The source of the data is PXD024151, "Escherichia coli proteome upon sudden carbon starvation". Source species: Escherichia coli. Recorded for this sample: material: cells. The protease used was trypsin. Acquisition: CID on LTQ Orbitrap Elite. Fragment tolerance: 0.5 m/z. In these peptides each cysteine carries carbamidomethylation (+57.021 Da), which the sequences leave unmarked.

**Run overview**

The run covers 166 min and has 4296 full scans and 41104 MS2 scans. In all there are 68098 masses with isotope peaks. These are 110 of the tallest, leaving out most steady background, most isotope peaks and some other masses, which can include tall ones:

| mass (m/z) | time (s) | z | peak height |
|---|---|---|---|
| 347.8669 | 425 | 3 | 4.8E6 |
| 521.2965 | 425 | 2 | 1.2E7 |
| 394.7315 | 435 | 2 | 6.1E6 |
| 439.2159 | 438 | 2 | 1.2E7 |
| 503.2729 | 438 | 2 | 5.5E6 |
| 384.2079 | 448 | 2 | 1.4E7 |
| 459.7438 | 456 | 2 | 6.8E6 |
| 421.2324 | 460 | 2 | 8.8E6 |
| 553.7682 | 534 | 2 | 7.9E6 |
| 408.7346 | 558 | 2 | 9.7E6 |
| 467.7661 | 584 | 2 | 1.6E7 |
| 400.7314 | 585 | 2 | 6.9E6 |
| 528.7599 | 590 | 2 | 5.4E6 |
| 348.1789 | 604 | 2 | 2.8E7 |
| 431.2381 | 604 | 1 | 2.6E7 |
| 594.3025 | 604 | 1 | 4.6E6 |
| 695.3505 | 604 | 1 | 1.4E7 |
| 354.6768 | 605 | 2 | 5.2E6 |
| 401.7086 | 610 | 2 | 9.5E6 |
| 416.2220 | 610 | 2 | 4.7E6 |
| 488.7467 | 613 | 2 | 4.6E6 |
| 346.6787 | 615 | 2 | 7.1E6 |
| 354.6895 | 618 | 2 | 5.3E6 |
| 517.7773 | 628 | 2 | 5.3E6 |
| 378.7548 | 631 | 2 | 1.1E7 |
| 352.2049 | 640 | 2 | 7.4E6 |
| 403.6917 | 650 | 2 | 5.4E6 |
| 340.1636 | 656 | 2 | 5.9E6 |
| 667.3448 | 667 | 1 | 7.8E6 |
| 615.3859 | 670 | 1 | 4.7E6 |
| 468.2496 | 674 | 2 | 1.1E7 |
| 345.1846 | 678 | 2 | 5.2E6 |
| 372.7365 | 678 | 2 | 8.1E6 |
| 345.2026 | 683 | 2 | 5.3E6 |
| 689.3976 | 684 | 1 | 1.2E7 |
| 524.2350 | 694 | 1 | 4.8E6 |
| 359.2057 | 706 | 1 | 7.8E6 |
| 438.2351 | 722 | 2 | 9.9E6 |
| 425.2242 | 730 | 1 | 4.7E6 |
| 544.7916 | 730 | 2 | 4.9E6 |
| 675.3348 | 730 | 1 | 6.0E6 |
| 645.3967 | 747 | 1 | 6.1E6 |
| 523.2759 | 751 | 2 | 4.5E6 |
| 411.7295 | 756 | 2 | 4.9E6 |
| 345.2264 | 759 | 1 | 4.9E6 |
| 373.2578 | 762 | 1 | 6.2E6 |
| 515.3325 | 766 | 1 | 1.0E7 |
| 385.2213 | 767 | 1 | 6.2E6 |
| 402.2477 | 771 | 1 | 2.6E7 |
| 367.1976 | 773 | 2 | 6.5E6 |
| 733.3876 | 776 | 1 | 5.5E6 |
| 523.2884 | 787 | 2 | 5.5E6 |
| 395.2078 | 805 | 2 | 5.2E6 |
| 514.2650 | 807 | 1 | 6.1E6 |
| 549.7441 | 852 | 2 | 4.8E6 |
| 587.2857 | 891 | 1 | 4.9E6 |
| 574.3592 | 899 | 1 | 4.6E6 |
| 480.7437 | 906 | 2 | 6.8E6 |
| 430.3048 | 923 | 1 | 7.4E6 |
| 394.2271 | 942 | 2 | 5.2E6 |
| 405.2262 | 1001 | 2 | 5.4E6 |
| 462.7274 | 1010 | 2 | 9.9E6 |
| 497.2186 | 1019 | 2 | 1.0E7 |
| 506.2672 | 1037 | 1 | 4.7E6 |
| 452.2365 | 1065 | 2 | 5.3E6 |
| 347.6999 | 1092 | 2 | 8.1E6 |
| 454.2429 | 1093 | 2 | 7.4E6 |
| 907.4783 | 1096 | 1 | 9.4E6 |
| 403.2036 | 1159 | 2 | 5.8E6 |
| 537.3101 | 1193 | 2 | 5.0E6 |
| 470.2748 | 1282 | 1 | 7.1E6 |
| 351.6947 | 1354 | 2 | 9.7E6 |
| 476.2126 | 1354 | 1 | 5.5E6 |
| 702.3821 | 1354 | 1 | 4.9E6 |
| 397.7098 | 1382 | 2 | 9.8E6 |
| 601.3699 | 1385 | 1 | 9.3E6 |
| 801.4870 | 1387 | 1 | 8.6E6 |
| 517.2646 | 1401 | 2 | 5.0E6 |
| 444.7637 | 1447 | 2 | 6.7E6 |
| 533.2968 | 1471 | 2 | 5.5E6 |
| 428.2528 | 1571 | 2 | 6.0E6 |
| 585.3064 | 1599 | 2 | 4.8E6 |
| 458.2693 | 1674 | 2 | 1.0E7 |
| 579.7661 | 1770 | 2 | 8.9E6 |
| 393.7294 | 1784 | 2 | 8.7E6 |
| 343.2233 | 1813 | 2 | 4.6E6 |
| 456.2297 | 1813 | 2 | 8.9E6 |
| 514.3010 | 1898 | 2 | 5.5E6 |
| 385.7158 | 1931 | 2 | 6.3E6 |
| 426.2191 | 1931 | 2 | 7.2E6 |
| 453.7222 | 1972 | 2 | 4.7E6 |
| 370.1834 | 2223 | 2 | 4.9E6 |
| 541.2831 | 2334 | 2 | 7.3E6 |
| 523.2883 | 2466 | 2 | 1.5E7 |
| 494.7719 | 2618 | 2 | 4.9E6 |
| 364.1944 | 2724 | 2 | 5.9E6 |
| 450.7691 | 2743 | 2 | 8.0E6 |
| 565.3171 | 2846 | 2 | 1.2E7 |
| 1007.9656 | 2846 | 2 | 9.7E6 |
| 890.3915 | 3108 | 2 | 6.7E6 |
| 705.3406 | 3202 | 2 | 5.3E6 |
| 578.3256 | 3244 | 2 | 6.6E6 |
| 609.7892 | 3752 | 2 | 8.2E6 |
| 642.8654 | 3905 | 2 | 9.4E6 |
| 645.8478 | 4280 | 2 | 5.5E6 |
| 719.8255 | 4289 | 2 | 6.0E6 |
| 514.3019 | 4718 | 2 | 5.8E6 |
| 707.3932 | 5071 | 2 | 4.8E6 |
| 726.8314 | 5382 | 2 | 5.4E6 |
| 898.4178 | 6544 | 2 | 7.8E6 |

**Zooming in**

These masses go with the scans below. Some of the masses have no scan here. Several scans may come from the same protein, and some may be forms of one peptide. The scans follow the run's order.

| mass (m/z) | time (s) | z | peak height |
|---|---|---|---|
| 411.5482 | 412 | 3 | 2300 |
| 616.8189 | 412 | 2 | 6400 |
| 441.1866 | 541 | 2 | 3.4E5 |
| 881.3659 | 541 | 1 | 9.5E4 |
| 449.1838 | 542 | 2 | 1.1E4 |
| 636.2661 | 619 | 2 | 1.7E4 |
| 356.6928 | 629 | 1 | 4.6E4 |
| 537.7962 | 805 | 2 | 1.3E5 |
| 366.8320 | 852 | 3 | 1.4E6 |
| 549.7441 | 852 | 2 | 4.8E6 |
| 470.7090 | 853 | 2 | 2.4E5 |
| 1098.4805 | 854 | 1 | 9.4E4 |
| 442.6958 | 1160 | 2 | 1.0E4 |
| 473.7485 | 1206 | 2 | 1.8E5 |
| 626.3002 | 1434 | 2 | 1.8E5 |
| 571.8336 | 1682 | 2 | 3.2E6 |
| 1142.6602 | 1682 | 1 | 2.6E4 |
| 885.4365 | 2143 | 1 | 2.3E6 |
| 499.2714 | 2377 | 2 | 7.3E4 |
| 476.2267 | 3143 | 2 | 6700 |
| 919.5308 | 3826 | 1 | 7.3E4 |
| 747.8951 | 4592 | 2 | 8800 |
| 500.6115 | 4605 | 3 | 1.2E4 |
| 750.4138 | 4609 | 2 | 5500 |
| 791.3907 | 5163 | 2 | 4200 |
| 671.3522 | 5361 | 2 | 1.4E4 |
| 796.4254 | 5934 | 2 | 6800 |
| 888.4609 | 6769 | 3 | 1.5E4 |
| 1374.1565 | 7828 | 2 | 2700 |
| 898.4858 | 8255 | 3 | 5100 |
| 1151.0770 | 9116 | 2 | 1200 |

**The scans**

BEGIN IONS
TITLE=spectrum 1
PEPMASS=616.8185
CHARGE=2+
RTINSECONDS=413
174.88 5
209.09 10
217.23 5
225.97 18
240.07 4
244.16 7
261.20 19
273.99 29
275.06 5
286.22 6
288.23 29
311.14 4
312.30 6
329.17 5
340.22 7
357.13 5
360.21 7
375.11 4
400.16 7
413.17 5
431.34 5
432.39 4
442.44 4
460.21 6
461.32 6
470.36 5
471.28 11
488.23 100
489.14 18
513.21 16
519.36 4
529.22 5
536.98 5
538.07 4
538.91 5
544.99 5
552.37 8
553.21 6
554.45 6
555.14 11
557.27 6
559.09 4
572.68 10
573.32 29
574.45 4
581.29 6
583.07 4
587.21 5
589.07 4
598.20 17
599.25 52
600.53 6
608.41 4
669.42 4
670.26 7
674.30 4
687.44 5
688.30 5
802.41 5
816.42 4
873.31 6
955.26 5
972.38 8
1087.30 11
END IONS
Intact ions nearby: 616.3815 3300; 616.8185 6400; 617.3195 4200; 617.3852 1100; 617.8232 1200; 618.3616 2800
Interpretation: SESNKQQAVNK, probability 99%
Ions assigned: b2 = 217.23 | y2-17 = 244.16 | y2 = 261.20 | b5^2+ = 273.99 | b3-18 = 286.22 | y3 = 360.21 | b4-18 = 400.16 | y4-18 = 413.17 | y4 = 431.34 | b5-17 = 529.22 | y10^2+ = 573.32 | y6-17 = 670.26 | b6 = 674.30 | y6 = 687.44 | b7 = 802.41 | b8 = 873.31 | b9 = 972.38

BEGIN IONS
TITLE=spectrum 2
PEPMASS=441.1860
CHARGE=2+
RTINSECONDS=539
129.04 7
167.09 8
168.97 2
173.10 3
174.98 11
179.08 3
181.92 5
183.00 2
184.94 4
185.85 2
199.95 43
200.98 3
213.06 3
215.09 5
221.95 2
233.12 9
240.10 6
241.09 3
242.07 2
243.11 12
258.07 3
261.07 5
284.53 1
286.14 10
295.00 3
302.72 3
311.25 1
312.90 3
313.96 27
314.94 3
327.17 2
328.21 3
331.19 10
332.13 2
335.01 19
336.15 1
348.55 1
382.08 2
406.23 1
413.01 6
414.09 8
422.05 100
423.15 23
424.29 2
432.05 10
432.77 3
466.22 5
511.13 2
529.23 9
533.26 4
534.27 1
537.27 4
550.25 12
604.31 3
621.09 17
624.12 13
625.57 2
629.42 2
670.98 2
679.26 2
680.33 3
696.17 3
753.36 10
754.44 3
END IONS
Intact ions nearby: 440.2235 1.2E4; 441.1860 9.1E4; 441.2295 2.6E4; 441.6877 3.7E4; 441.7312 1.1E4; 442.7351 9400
Interpretation: EMAQSCR, probability 99%
Ions assigned: y1 = 174.98 | a2 = 233.12 | b2-18 = 243.11 | b2 = 261.07 | b3-18 = 313.96 | y2 = 335.01 | y3 = 422.05 | y3 M+1 = 423.15 | y4 = 550.25 | y5 = 621.09

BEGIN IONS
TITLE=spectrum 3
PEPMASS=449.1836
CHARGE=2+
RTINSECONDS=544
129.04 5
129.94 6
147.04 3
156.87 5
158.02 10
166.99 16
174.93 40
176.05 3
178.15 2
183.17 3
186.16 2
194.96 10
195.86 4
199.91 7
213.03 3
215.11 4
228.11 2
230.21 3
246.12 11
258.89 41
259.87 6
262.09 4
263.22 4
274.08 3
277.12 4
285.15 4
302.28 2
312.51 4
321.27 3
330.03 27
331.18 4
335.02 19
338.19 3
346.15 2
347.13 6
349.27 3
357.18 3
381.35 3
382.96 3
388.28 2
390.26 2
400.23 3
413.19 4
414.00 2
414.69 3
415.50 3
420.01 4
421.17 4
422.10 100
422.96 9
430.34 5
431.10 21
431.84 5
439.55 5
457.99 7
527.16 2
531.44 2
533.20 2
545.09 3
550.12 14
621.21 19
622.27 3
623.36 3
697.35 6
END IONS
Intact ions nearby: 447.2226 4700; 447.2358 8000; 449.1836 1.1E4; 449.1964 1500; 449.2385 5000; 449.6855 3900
Relative to scan 2, the neutral mass is about 16.00 Da heavier. The peaks in common include that scan's y1, y2, y3, y4 and y5.
Interpretation: EM[+15.9949]AQSCR, probability 99%
Ions assigned: y1-17 = 158.02 | y1 = 174.93 | b2-18 = 258.89 | b3-18 = 330.03 | y2 = 335.02 | y3 = 422.10 | y3 M+1 = 422.96 | b5-18 = 545.09 | y4 = 550.12 | y5 = 621.21 | y5 M+1 = 622.27

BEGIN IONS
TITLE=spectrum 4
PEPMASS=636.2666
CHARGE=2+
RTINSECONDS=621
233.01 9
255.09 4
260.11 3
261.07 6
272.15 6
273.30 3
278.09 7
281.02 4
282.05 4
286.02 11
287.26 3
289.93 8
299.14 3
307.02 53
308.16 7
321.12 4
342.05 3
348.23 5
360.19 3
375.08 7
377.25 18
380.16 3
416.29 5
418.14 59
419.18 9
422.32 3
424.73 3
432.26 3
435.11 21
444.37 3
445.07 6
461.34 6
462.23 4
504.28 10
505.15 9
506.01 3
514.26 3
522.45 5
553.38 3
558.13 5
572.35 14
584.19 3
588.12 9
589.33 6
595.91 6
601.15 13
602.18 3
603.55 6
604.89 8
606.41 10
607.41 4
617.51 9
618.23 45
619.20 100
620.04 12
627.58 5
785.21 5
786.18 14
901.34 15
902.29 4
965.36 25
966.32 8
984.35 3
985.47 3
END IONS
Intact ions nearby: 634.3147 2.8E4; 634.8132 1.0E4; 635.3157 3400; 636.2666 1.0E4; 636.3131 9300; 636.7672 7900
Interpretation: ERTGAGM[+15.9949]MDCK, probability 95%
Ions assigned: b2 = 286.02 | y2 = 307.02 | a4 = 416.29 | b6 = 572.35 | b9 = 965.36 | b9 M+1 = 966.32

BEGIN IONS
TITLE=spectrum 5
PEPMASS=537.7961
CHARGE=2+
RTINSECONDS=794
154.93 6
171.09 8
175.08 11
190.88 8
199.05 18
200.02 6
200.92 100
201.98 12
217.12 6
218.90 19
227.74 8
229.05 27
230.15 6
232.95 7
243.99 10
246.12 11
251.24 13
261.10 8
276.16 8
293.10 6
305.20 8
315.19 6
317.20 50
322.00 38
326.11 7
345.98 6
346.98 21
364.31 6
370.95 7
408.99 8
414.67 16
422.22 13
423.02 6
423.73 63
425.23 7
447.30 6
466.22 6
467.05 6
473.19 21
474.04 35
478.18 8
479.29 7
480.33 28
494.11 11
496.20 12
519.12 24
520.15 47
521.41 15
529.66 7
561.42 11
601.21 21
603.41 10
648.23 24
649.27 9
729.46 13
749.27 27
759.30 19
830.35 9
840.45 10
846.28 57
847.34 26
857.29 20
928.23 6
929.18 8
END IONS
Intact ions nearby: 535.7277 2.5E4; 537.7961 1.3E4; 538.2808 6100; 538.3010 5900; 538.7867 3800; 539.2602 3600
Interpretation: DLPTSGSAAKK, probability 98%
Ions assigned: a2 = 200.92 | b2 = 229.05 | b3 = 326.11 | b4-18 = 408.99 | y9^2+ = 423.73 | y10^2+ = 480.33 | b5-18 = 496.20 | y7 = 648.23 | y7 M+1 = 649.27 | y8 = 749.27 | y9 = 846.28 | y9 M+1 = 847.34 | b10 = 928.23

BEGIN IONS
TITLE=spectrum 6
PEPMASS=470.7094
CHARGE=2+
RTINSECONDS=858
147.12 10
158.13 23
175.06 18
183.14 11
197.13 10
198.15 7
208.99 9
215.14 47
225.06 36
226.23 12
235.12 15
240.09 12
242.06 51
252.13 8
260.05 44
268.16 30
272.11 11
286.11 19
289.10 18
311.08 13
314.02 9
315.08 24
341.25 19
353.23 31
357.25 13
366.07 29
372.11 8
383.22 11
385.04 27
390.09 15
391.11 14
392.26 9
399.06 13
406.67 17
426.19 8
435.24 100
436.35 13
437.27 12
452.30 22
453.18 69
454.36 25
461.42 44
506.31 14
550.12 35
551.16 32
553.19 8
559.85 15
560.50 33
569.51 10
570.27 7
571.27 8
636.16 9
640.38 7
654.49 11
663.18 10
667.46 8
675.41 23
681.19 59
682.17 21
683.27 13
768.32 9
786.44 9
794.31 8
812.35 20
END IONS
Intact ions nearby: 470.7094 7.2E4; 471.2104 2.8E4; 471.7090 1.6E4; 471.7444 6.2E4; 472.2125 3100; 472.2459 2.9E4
Interpretation: AGMMDCKK, probability 98%
Ions assigned: y1 = 147.12 | b3-18 = 242.06 | b3 = 260.05 | y5^2+ = 341.25 | y6^2+ = 406.67 | y3 = 435.24 | y3 M+1 = 436.35 | parent-18^2+ = 461.42 | b5 = 506.31 | y4 = 550.12 | y5 = 681.19 | y5 M+1 = 682.17 | y6 = 812.35

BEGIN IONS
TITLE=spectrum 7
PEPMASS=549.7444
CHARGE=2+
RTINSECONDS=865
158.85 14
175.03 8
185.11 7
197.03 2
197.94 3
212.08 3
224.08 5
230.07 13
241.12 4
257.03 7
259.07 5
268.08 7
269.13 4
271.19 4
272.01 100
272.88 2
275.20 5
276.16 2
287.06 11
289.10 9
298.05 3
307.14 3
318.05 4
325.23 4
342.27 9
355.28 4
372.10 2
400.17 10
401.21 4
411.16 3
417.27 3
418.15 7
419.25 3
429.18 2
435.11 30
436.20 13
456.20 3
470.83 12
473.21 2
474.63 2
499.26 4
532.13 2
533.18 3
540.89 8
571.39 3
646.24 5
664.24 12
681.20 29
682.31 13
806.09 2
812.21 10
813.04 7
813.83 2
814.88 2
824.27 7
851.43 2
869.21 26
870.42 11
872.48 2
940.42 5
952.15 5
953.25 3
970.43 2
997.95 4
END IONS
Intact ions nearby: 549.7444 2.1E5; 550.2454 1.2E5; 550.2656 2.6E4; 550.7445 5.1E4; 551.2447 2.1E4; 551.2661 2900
Compared with scan 6, the neutral mass is about 158.07 Da heavier. The two peak together, so the shorter may have broken off the longer in the ion source. The peaks in common include that scan's y3, y5 and y6. Moved by the same mass: scan 6's b5 to 664.24 (b7 here).
Interpretation: TGAGMMDCKK, probability 99%
Ions assigned: b2 = 158.85 | b3-18 = 212.08 | b3 = 230.07 | y2-18 = 257.03 | a4 = 259.07 | y2 = 275.20 | b4 = 287.06 | b5-18 = 400.17 | b5-18 M+1 = 401.21 | y3 = 435.11 | y8^2+ = 470.83 | y4-17 = 533.18 | b7-18 = 646.24 | b7 = 664.24 | y5 = 681.20 | y5 M+1 = 682.31 | b8-18 = 806.09 | y6 = 812.21 | y6 M+1 = 813.04 | b8 = 824.27 | y7 = 869.21 | y8 = 940.42 | b9 = 952.15 | b9 M+1 = 953.25

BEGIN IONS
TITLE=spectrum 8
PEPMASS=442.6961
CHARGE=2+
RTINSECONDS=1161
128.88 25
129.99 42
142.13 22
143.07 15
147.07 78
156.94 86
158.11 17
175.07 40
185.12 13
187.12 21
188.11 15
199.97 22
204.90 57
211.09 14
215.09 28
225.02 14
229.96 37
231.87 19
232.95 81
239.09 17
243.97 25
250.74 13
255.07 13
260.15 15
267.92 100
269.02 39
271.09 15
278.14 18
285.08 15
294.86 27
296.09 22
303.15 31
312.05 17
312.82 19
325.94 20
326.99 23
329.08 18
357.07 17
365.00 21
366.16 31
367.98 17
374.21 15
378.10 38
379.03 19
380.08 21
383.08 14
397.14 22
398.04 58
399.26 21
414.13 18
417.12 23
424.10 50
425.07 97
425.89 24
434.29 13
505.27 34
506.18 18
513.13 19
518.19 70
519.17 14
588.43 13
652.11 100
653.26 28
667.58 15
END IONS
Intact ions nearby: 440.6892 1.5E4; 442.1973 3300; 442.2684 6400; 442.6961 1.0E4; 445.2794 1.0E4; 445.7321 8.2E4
Interpretation: TMM[+15.9949]MAQR, probability 85%; TMMM[+15.9949]AQR, probability 10%
Ions assigned, taking the likeliest candidate: y1 = 175.07 | a2 = 204.90 | b2-18 = 215.09 | b2 = 232.95 | y2-18 = 285.08 | y2 = 303.15 | y3 = 374.21 | b3 = 380.08 | y4 = 505.27 | y5 = 652.11 | y5 M+1 = 653.26

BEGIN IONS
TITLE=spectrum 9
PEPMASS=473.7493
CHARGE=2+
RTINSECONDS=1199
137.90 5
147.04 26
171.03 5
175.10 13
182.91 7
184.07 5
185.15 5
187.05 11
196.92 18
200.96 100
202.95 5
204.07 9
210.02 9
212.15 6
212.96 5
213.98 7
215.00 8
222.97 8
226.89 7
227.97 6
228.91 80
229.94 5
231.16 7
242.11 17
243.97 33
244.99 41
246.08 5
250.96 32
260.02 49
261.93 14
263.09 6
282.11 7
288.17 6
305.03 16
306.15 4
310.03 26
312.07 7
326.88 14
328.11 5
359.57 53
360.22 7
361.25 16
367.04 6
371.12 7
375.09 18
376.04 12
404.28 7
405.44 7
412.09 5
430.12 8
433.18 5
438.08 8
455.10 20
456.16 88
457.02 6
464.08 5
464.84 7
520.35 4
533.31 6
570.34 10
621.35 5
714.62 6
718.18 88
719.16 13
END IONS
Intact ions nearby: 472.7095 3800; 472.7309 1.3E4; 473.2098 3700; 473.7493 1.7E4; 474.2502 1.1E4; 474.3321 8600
Compared with scan 5, the neutral mass is about 128.09 Da lighter. Recurring here: that scan's b2. Shifted by that mass, divided by the ion's charge: that scan's y9 to 718.18 (y8 here), y9^2+ to 359.57 (y8^2+ here).
Interpretation: DLPTSGSAAK, probability 99%
Ions assigned: y1 = 147.04 | a2 = 200.96 | b2 = 228.91 | y8^2+ = 359.57 | y5 = 433.18 | y8 = 718.18 | y8 M+1 = 719.16

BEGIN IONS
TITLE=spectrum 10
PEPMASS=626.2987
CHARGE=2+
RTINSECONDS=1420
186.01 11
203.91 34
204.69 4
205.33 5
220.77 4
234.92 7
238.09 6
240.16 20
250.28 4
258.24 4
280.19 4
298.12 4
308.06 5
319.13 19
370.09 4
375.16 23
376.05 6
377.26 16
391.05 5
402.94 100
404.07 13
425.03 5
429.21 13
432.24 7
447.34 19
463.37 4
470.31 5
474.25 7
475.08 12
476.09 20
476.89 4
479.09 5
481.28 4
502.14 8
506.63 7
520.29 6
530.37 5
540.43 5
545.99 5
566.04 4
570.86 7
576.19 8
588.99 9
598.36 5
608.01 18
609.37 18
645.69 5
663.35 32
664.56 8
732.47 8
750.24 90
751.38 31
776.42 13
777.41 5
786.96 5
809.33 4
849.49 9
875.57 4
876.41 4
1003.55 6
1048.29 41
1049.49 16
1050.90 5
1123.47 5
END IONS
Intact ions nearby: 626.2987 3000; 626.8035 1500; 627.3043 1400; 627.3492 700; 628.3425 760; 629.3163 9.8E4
Interpretation: [-17.0265]-QQYVSSEKDGK, probability 99%
Ions assigned: y2-18 = 186.01 | y2 = 203.91 | b2 = 240.16 | y3 = 319.13 | a3 = 375.16 | b3 = 402.94 | b3 M+1 = 404.07 | y4-18 = 429.21 | y4 = 447.34 | a4 = 474.25 | b4 = 502.14 | y9^2+ = 506.63 | y5 = 576.19 | b5 = 588.99 | y6 = 663.35 | y7 = 750.24 | y7 M+1 = 751.38 | y8 = 849.49 | b9 = 1048.29 | b9 M+1 = 1049.49 | y10-17 = 1123.47

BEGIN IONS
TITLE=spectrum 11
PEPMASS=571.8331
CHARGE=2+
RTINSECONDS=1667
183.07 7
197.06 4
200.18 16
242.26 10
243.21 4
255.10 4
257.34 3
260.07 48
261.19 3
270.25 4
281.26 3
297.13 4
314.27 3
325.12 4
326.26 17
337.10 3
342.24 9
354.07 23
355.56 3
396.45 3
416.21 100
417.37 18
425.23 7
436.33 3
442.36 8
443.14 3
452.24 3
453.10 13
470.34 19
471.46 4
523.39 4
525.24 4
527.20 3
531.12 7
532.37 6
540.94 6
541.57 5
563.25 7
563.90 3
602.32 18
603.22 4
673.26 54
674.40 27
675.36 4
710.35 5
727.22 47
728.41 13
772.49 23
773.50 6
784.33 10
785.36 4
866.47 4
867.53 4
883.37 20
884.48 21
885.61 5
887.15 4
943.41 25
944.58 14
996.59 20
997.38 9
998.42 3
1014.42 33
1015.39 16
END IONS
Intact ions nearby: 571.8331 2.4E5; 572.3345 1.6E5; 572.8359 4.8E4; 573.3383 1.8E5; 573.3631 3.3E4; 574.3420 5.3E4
Interpretation: KAGNVAADGVIK, probability 99%
Ions assigned: b2-17 = 183.07 | b2 = 200.18 | y2-18 = 242.26 | y2 = 260.07 | y3-17 = 342.24 | b4-17 = 354.07 | y4 = 416.21 | y4 M+1 = 417.37 | b5-18 = 452.24 | b5-17 = 453.10 | b5 = 470.34 | b5 M+1 = 471.46 | y5 = 531.12 | y6 = 602.32 | y6 M+1 = 603.22 | y7 = 673.26 | y7 M+1 = 674.40 | b8-17 = 710.35 | b8 = 727.22 | b8 M+1 = 728.41 | y8 = 772.49 | y8 M+1 = 773.50 | b9 = 784.33 | b9 M+1 = 785.36 | b10-17 = 866.47 | b10 = 883.37 | y10 = 943.41 | y10 M+1 = 944.58 | b11 = 996.59 | y11 = 1014.42 | y11 M+1 = 1015.39

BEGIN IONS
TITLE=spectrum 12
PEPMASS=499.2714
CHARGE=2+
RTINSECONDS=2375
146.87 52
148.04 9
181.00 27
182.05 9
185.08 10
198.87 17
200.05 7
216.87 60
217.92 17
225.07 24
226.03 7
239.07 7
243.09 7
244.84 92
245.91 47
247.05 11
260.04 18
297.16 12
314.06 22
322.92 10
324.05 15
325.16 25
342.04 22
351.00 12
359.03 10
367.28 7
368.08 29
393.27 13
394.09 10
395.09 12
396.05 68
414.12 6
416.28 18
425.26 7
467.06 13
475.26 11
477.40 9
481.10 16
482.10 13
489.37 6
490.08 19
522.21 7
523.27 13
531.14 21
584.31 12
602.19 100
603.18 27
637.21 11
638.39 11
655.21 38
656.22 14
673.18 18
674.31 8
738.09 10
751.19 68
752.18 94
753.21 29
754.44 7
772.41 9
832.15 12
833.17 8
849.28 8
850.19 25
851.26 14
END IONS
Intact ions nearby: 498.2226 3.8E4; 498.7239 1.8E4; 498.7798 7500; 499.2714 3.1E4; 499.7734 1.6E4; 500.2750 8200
Against scan 11, this peptide measures about 145.12 Da lighter. Shared peaks include scan 11's y2, y4, y5, y6, y7 and y8.
Interpretation: AGN[-17.0265]VAADGVIK, probability 70%; anything else, probability 30%
Ions assigned: y1 = 146.87 | y2-17 = 243.09 | y2 = 260.04 | y3 = 359.03 | a5 = 368.08 | b5 = 396.05 | y4 = 416.28 | b6 = 467.06 | parent-18^2+ = 490.08 | y5 = 531.14 | y6 = 602.19 | y6 M+1 = 603.18 | y7 = 673.18 | y7 M+1 = 674.31 | y8 = 772.41

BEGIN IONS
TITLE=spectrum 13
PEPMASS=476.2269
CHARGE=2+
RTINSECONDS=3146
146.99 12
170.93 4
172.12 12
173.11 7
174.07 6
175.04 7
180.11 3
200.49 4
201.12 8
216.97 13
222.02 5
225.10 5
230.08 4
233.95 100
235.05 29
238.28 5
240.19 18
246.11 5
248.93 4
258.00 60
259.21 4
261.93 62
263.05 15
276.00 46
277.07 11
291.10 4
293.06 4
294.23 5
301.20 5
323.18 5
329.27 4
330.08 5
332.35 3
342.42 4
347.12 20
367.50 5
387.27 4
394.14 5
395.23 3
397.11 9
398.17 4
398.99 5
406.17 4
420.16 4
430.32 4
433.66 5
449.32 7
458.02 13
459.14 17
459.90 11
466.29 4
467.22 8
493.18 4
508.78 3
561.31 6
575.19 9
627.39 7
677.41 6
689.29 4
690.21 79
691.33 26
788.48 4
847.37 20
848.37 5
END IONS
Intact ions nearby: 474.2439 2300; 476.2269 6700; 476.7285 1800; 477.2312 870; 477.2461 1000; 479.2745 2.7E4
Interpretation: NFDDIAEK, probability 75%; anything else, probability 25%
Ions assigned: y1 = 146.99 | a2 = 233.95 | y2-18 = 258.00 | b2 = 261.93 | y2 = 276.00 | y3-17 = 330.08 | y3 = 347.12 | parent-18^2+ = 467.22 | y5 = 575.19 | y6 = 690.21 | y6 M+1 = 691.33

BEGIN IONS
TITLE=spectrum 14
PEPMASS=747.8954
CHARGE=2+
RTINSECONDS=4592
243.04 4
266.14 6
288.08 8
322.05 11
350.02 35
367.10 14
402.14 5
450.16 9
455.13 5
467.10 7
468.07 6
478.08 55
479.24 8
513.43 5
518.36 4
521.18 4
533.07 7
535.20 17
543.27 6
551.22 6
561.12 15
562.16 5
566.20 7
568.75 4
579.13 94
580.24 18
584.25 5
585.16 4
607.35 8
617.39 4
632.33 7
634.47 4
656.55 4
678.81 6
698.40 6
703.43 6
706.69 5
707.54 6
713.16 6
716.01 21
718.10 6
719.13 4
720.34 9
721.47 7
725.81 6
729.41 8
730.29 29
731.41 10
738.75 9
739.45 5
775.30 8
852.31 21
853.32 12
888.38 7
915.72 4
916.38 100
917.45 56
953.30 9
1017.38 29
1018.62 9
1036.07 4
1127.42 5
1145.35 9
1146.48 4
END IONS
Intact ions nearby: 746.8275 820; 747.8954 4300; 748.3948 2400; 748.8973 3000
Interpretation: [-17.0265]-QTHQTPVIM[+15.9949]LTAR, probability 99%
Ions assigned: a3 = 322.05 | b3 = 350.02 | b4 = 478.08 | b4 M+1 = 479.24 | a5 = 551.22 | b5-18 = 561.12 | b5 = 579.13 | b5 M+1 = 580.24 | y5 = 607.35 | y6 = 720.34 | parent-18^2+ = 738.75 | b7 = 775.30 | b8 = 888.38 | y8 = 916.38 | y8 M+1 = 917.45 | y9 or b9-18 = 1017.38 | y10-18 = 1127.42

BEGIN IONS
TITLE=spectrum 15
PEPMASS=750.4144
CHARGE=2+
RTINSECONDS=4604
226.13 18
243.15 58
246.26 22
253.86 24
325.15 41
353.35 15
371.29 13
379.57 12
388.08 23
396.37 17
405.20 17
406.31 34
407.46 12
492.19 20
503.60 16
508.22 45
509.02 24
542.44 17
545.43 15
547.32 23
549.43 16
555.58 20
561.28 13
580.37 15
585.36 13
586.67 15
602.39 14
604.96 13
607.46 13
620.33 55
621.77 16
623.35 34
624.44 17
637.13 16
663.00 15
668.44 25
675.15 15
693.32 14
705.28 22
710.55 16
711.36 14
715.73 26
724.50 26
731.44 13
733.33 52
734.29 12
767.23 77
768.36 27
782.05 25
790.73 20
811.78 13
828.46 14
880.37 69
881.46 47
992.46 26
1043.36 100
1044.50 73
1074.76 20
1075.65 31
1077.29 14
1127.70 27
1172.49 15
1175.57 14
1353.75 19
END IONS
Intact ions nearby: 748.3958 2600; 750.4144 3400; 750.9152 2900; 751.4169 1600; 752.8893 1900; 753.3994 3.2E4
Interpretation: TINKYLGSDYVVK, probability 99%
Ions assigned: y2 = 246.26 | y4 = 508.22 | b5-18 = 602.39 | b5 = 620.33 | y5 = 623.35 | y5 M+1 = 624.44 | y6-17 = 693.32 | b6 = 733.33 | b6 M+1 = 734.29 | y7 = 767.23 | y7 M+1 = 768.36 | y8 = 880.37 | y8 M+1 = 881.46 | b9 = 992.46 | y9 = 1043.36 | y9 M+1 = 1044.50 | b12 = 1353.75

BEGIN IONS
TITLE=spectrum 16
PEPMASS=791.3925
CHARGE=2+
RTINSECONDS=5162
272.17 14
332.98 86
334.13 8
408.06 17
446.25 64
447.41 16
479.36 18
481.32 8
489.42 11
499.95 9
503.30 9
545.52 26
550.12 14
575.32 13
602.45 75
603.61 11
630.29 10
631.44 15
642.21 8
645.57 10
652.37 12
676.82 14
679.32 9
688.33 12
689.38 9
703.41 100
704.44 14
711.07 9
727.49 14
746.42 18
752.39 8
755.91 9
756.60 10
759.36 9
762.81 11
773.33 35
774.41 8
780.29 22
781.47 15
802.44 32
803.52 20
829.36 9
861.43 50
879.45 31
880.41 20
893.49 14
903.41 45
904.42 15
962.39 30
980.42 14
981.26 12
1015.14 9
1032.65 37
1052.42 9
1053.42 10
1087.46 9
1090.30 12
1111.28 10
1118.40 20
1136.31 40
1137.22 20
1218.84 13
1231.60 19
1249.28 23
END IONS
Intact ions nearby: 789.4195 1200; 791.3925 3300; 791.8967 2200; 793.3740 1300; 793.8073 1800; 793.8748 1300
Interpretation: M[+15.9949]KTWGCGGLELWK, probability 90%
Ions assigned: y2 = 332.98 | y3 = 446.25 | y3 M+1 = 447.41 | y4 = 575.32 | y5 = 688.33 | b6 = 780.29 | y7 = 802.44 | y7 M+1 = 803.52 | y8 = 962.39 | b10-18 = 1118.40 | b10 = 1136.31 | b10 M+1 = 1137.22 | b11-18 = 1231.60

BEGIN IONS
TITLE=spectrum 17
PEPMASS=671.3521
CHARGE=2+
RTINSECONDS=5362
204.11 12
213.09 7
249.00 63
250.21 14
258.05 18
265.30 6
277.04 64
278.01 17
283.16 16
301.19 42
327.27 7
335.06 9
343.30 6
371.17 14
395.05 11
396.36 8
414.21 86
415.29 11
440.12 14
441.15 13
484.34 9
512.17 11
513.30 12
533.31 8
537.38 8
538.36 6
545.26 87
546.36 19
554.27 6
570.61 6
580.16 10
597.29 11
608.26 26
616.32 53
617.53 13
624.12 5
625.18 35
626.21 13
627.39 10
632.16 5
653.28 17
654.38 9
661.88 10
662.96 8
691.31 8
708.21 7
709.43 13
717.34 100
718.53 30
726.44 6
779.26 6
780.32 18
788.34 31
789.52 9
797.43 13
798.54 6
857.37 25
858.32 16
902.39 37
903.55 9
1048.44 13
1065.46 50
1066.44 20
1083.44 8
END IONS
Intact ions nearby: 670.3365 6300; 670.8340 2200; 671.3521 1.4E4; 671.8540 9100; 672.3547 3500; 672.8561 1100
Interpretation: IYYNATAPLMGK, probability 99%
Ions assigned: y2 = 204.11 | a2 = 249.00 | b2 = 277.04 | y3 = 335.06 | b3 = 440.12 | y10^2+ = 533.31 | y5 = 545.26 | y5 M+1 = 546.36 | b4 = 554.27 | a5 = 597.29 | b5-17 = 608.26 | y6 = 616.32 | b5 = 625.18 | b5 M+1 = 626.21 | b6-18 = 708.21 | y7 = 717.34 | y7 M+1 = 718.53 | b6 = 726.44 | b7-18 = 779.26 | b7-17 = 780.32 | y8 = 788.34 | y8 M+1 = 789.52 | b7 = 797.43 | b7 M+1 = 798.54 | y9 = 902.39 | y9 M+1 = 903.55 | y10-17 = 1048.44 | y10 = 1065.46 | y10 M+1 = 1066.44

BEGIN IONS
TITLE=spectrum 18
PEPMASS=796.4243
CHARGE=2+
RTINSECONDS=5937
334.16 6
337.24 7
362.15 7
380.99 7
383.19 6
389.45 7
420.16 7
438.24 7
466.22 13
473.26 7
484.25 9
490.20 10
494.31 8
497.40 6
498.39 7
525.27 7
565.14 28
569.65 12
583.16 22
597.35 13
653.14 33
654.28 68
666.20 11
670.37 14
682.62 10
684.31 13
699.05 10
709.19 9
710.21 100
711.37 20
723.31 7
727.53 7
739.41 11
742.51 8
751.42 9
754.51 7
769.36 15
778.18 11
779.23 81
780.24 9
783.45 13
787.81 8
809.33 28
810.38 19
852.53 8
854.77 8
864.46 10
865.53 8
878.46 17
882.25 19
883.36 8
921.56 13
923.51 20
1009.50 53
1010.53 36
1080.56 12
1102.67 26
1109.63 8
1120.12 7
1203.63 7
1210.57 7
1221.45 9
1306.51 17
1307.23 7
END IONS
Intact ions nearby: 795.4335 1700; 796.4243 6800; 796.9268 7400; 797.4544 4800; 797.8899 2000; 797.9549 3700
Interpretation: ADVPTVSLVGYTNAGK, probability 99%
Ions assigned: b4 = 383.19 | b5-18 = 466.22 | y5-17 = 473.26 | b5 = 484.25 | y5 = 490.20 | b6-18 = 565.14 | b6 = 583.16 | y6 = 653.14 | y13^2+ = 654.28 | b7 = 670.37 | y7 = 710.21 | y7 M+1 = 711.37 | b8 = 783.45 | y8 = 809.33 | y8 M+1 = 810.38 | b9-18 = 864.46 | b9 = 882.25 | b9 M+1 = 883.36 | b10-18 = 921.56 | y10 = 1009.50 | y10 M+1 = 1010.53 | b11 = 1102.67 | b12 = 1203.63 | y13 = 1306.51

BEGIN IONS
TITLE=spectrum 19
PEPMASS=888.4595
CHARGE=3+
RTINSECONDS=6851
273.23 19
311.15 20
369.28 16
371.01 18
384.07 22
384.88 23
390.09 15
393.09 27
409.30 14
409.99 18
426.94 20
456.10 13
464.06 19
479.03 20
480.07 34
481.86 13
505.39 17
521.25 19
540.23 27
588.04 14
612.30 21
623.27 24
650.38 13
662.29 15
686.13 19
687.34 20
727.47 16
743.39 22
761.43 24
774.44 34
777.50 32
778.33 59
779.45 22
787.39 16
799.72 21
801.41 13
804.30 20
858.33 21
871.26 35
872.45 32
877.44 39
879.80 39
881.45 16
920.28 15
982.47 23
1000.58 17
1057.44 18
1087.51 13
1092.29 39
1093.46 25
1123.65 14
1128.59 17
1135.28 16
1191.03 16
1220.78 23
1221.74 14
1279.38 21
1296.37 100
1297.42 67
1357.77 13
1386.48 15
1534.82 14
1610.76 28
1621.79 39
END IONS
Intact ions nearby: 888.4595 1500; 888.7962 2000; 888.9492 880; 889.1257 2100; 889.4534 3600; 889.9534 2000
Interpretation: unassigned

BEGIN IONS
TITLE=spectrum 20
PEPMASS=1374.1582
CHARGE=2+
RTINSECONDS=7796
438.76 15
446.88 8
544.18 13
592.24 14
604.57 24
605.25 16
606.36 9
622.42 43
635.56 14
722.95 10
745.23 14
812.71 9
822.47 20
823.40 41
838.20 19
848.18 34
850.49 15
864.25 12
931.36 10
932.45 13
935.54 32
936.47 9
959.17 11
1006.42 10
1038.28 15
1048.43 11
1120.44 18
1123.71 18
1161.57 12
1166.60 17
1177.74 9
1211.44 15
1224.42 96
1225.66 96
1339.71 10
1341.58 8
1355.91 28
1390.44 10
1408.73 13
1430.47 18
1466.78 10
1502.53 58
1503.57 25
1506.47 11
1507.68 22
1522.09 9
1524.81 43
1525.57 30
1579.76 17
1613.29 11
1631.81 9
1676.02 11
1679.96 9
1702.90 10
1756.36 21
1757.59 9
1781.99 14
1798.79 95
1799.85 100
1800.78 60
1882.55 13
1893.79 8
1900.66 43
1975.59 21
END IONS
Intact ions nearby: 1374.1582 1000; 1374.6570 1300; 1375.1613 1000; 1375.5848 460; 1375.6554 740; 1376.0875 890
Interpretation: [-17.0265]-QFVACQMTPAKYDSTTLTVGAGDFR, probability 90%
Ions assigned: y6-17 = 605.25 | y6 = 622.42 | y8 = 822.47 | b7 = 848.18 | b8-18 = 931.36 | b8-17 = 932.45 | y9 = 935.54 | y9 M+1 = 936.47 | y11-17 = 1120.44 | y12 = 1224.42 | y13 = 1339.71 | b12-18 = 1390.44 | b12 = 1408.73 | y14 = 1502.53 | y14 M+1 = 1503.57 | b13-17 = 1506.47 | y17 = 1798.79 | y17 M+1 = 1799.85

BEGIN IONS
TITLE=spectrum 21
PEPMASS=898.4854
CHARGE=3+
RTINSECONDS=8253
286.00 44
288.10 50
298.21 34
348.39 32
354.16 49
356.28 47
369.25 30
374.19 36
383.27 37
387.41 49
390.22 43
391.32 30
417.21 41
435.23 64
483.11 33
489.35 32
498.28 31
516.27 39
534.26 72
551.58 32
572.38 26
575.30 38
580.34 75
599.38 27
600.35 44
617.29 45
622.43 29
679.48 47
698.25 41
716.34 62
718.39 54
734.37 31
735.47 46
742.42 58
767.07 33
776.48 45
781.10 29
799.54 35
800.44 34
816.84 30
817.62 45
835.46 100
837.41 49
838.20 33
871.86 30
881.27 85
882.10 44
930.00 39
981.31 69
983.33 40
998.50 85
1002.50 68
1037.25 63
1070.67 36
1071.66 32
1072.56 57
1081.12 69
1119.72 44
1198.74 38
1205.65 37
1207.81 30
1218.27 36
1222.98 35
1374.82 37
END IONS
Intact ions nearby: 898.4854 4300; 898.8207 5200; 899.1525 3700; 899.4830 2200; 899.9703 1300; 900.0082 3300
Interpretation: FTGEVSLTGQPFVMEPSKTVGQLLK, probability 90%
Ions assigned: b4 = 435.23 | b5 = 534.26 | b7 = 734.37 | b8 = 835.46 | y15^2+ = 837.41 | y17^2+ = 930.00 | y19^2+ = 1037.25 | y10 = 1070.67

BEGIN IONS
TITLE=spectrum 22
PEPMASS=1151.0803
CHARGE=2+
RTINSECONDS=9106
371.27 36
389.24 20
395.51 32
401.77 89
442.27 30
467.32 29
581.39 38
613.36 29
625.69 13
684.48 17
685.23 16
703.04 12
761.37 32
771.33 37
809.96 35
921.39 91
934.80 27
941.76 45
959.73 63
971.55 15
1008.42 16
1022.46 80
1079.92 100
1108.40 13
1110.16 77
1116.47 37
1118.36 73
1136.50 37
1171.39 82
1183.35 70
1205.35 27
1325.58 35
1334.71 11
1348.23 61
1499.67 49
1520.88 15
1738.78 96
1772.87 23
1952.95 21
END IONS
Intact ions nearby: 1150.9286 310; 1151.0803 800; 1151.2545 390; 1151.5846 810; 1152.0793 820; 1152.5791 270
Interpretation: none found

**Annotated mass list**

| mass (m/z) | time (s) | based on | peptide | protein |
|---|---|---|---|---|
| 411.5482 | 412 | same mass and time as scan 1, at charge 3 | SESNKQQAVNK | ttdA |
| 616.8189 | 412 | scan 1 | SESNKQQAVNK | ttdA |
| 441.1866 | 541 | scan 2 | EMAQSCR | gltX |
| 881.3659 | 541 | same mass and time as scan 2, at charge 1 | EMAQSCR | gltX |
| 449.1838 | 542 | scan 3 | EM[+15.9949]AQSCR | gltX |
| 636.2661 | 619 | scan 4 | ERTGAGM[+15.9949]MDCK | tsf |
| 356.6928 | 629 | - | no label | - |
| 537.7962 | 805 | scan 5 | DLPTSGSAAKK | topA |
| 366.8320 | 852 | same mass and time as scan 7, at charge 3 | TGAGMMDCKK | tsf |
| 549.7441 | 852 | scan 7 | TGAGMMDCKK | tsf |
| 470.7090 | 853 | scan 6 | AGMMDCKK | tsf |
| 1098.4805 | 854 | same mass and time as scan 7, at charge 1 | TGAGMMDCKK | tsf |
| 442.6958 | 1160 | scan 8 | TMM[+15.9949]MAQR (site uncertain) | topA |
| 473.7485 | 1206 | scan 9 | DLPTSGSAAK | topA |
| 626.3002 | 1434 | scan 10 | [-17.0265]-QQYVSSEKDGK | topA |
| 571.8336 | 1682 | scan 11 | KAGNVAADGVIK | tsf |
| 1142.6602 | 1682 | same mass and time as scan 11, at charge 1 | KAGNVAADGVIK | tsf |
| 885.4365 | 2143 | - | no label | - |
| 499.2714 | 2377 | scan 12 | AGN[-17.0265]VAADGVIK (uncertain) | tsf, if the peptide is right |
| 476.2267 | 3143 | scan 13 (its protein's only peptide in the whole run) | NFDDIAEK (uncertain) | cmoM, if the peptide is right (rests on one peptide) |
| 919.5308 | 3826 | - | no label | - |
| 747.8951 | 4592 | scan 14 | [-17.0265]-QTHQTPVIM[+15.9949]LTAR | cpxR |
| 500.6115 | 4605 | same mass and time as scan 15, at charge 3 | TINKYLGSDYVVK | topA |
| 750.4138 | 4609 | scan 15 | TINKYLGSDYVVK | topA |
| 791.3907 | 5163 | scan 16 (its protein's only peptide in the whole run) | M[+15.9949]KTWGCGGLELWK | IS30 family transposase (A0AAN1AM85) (rests on one peptide) |
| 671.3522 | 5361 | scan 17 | IYYNATAPLMGK | lnt |
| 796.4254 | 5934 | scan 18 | ADVPTVSLVGYTNAGK | hflX |
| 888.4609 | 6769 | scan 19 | no label | - |
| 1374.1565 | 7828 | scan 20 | [-17.0265]-QFVACQMTPAKYDSTTLTVGAGDFR | topA |
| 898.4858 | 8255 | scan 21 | FTGEVSLTGQPFVMEPSKTVGQLLK | tsf |
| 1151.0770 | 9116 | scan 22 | no label | - |

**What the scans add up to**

- Scans 4, 6, 7, 11 and 21: 5 peptides of Elongation factor Ts (tsf, P0A6P3). These scans cover residues 14-25, 52-63 and 223-247 of its 283 residues. Scan 12 may belong here too.
- Scans 5, 8, 9, 10, 15 and 20: 6 peptides of DNA topoisomerase 1 (topA, P06612). These scans cover residues 16-28, 36-46, 304-310, 397-421 and 837-847 of its 865 residues.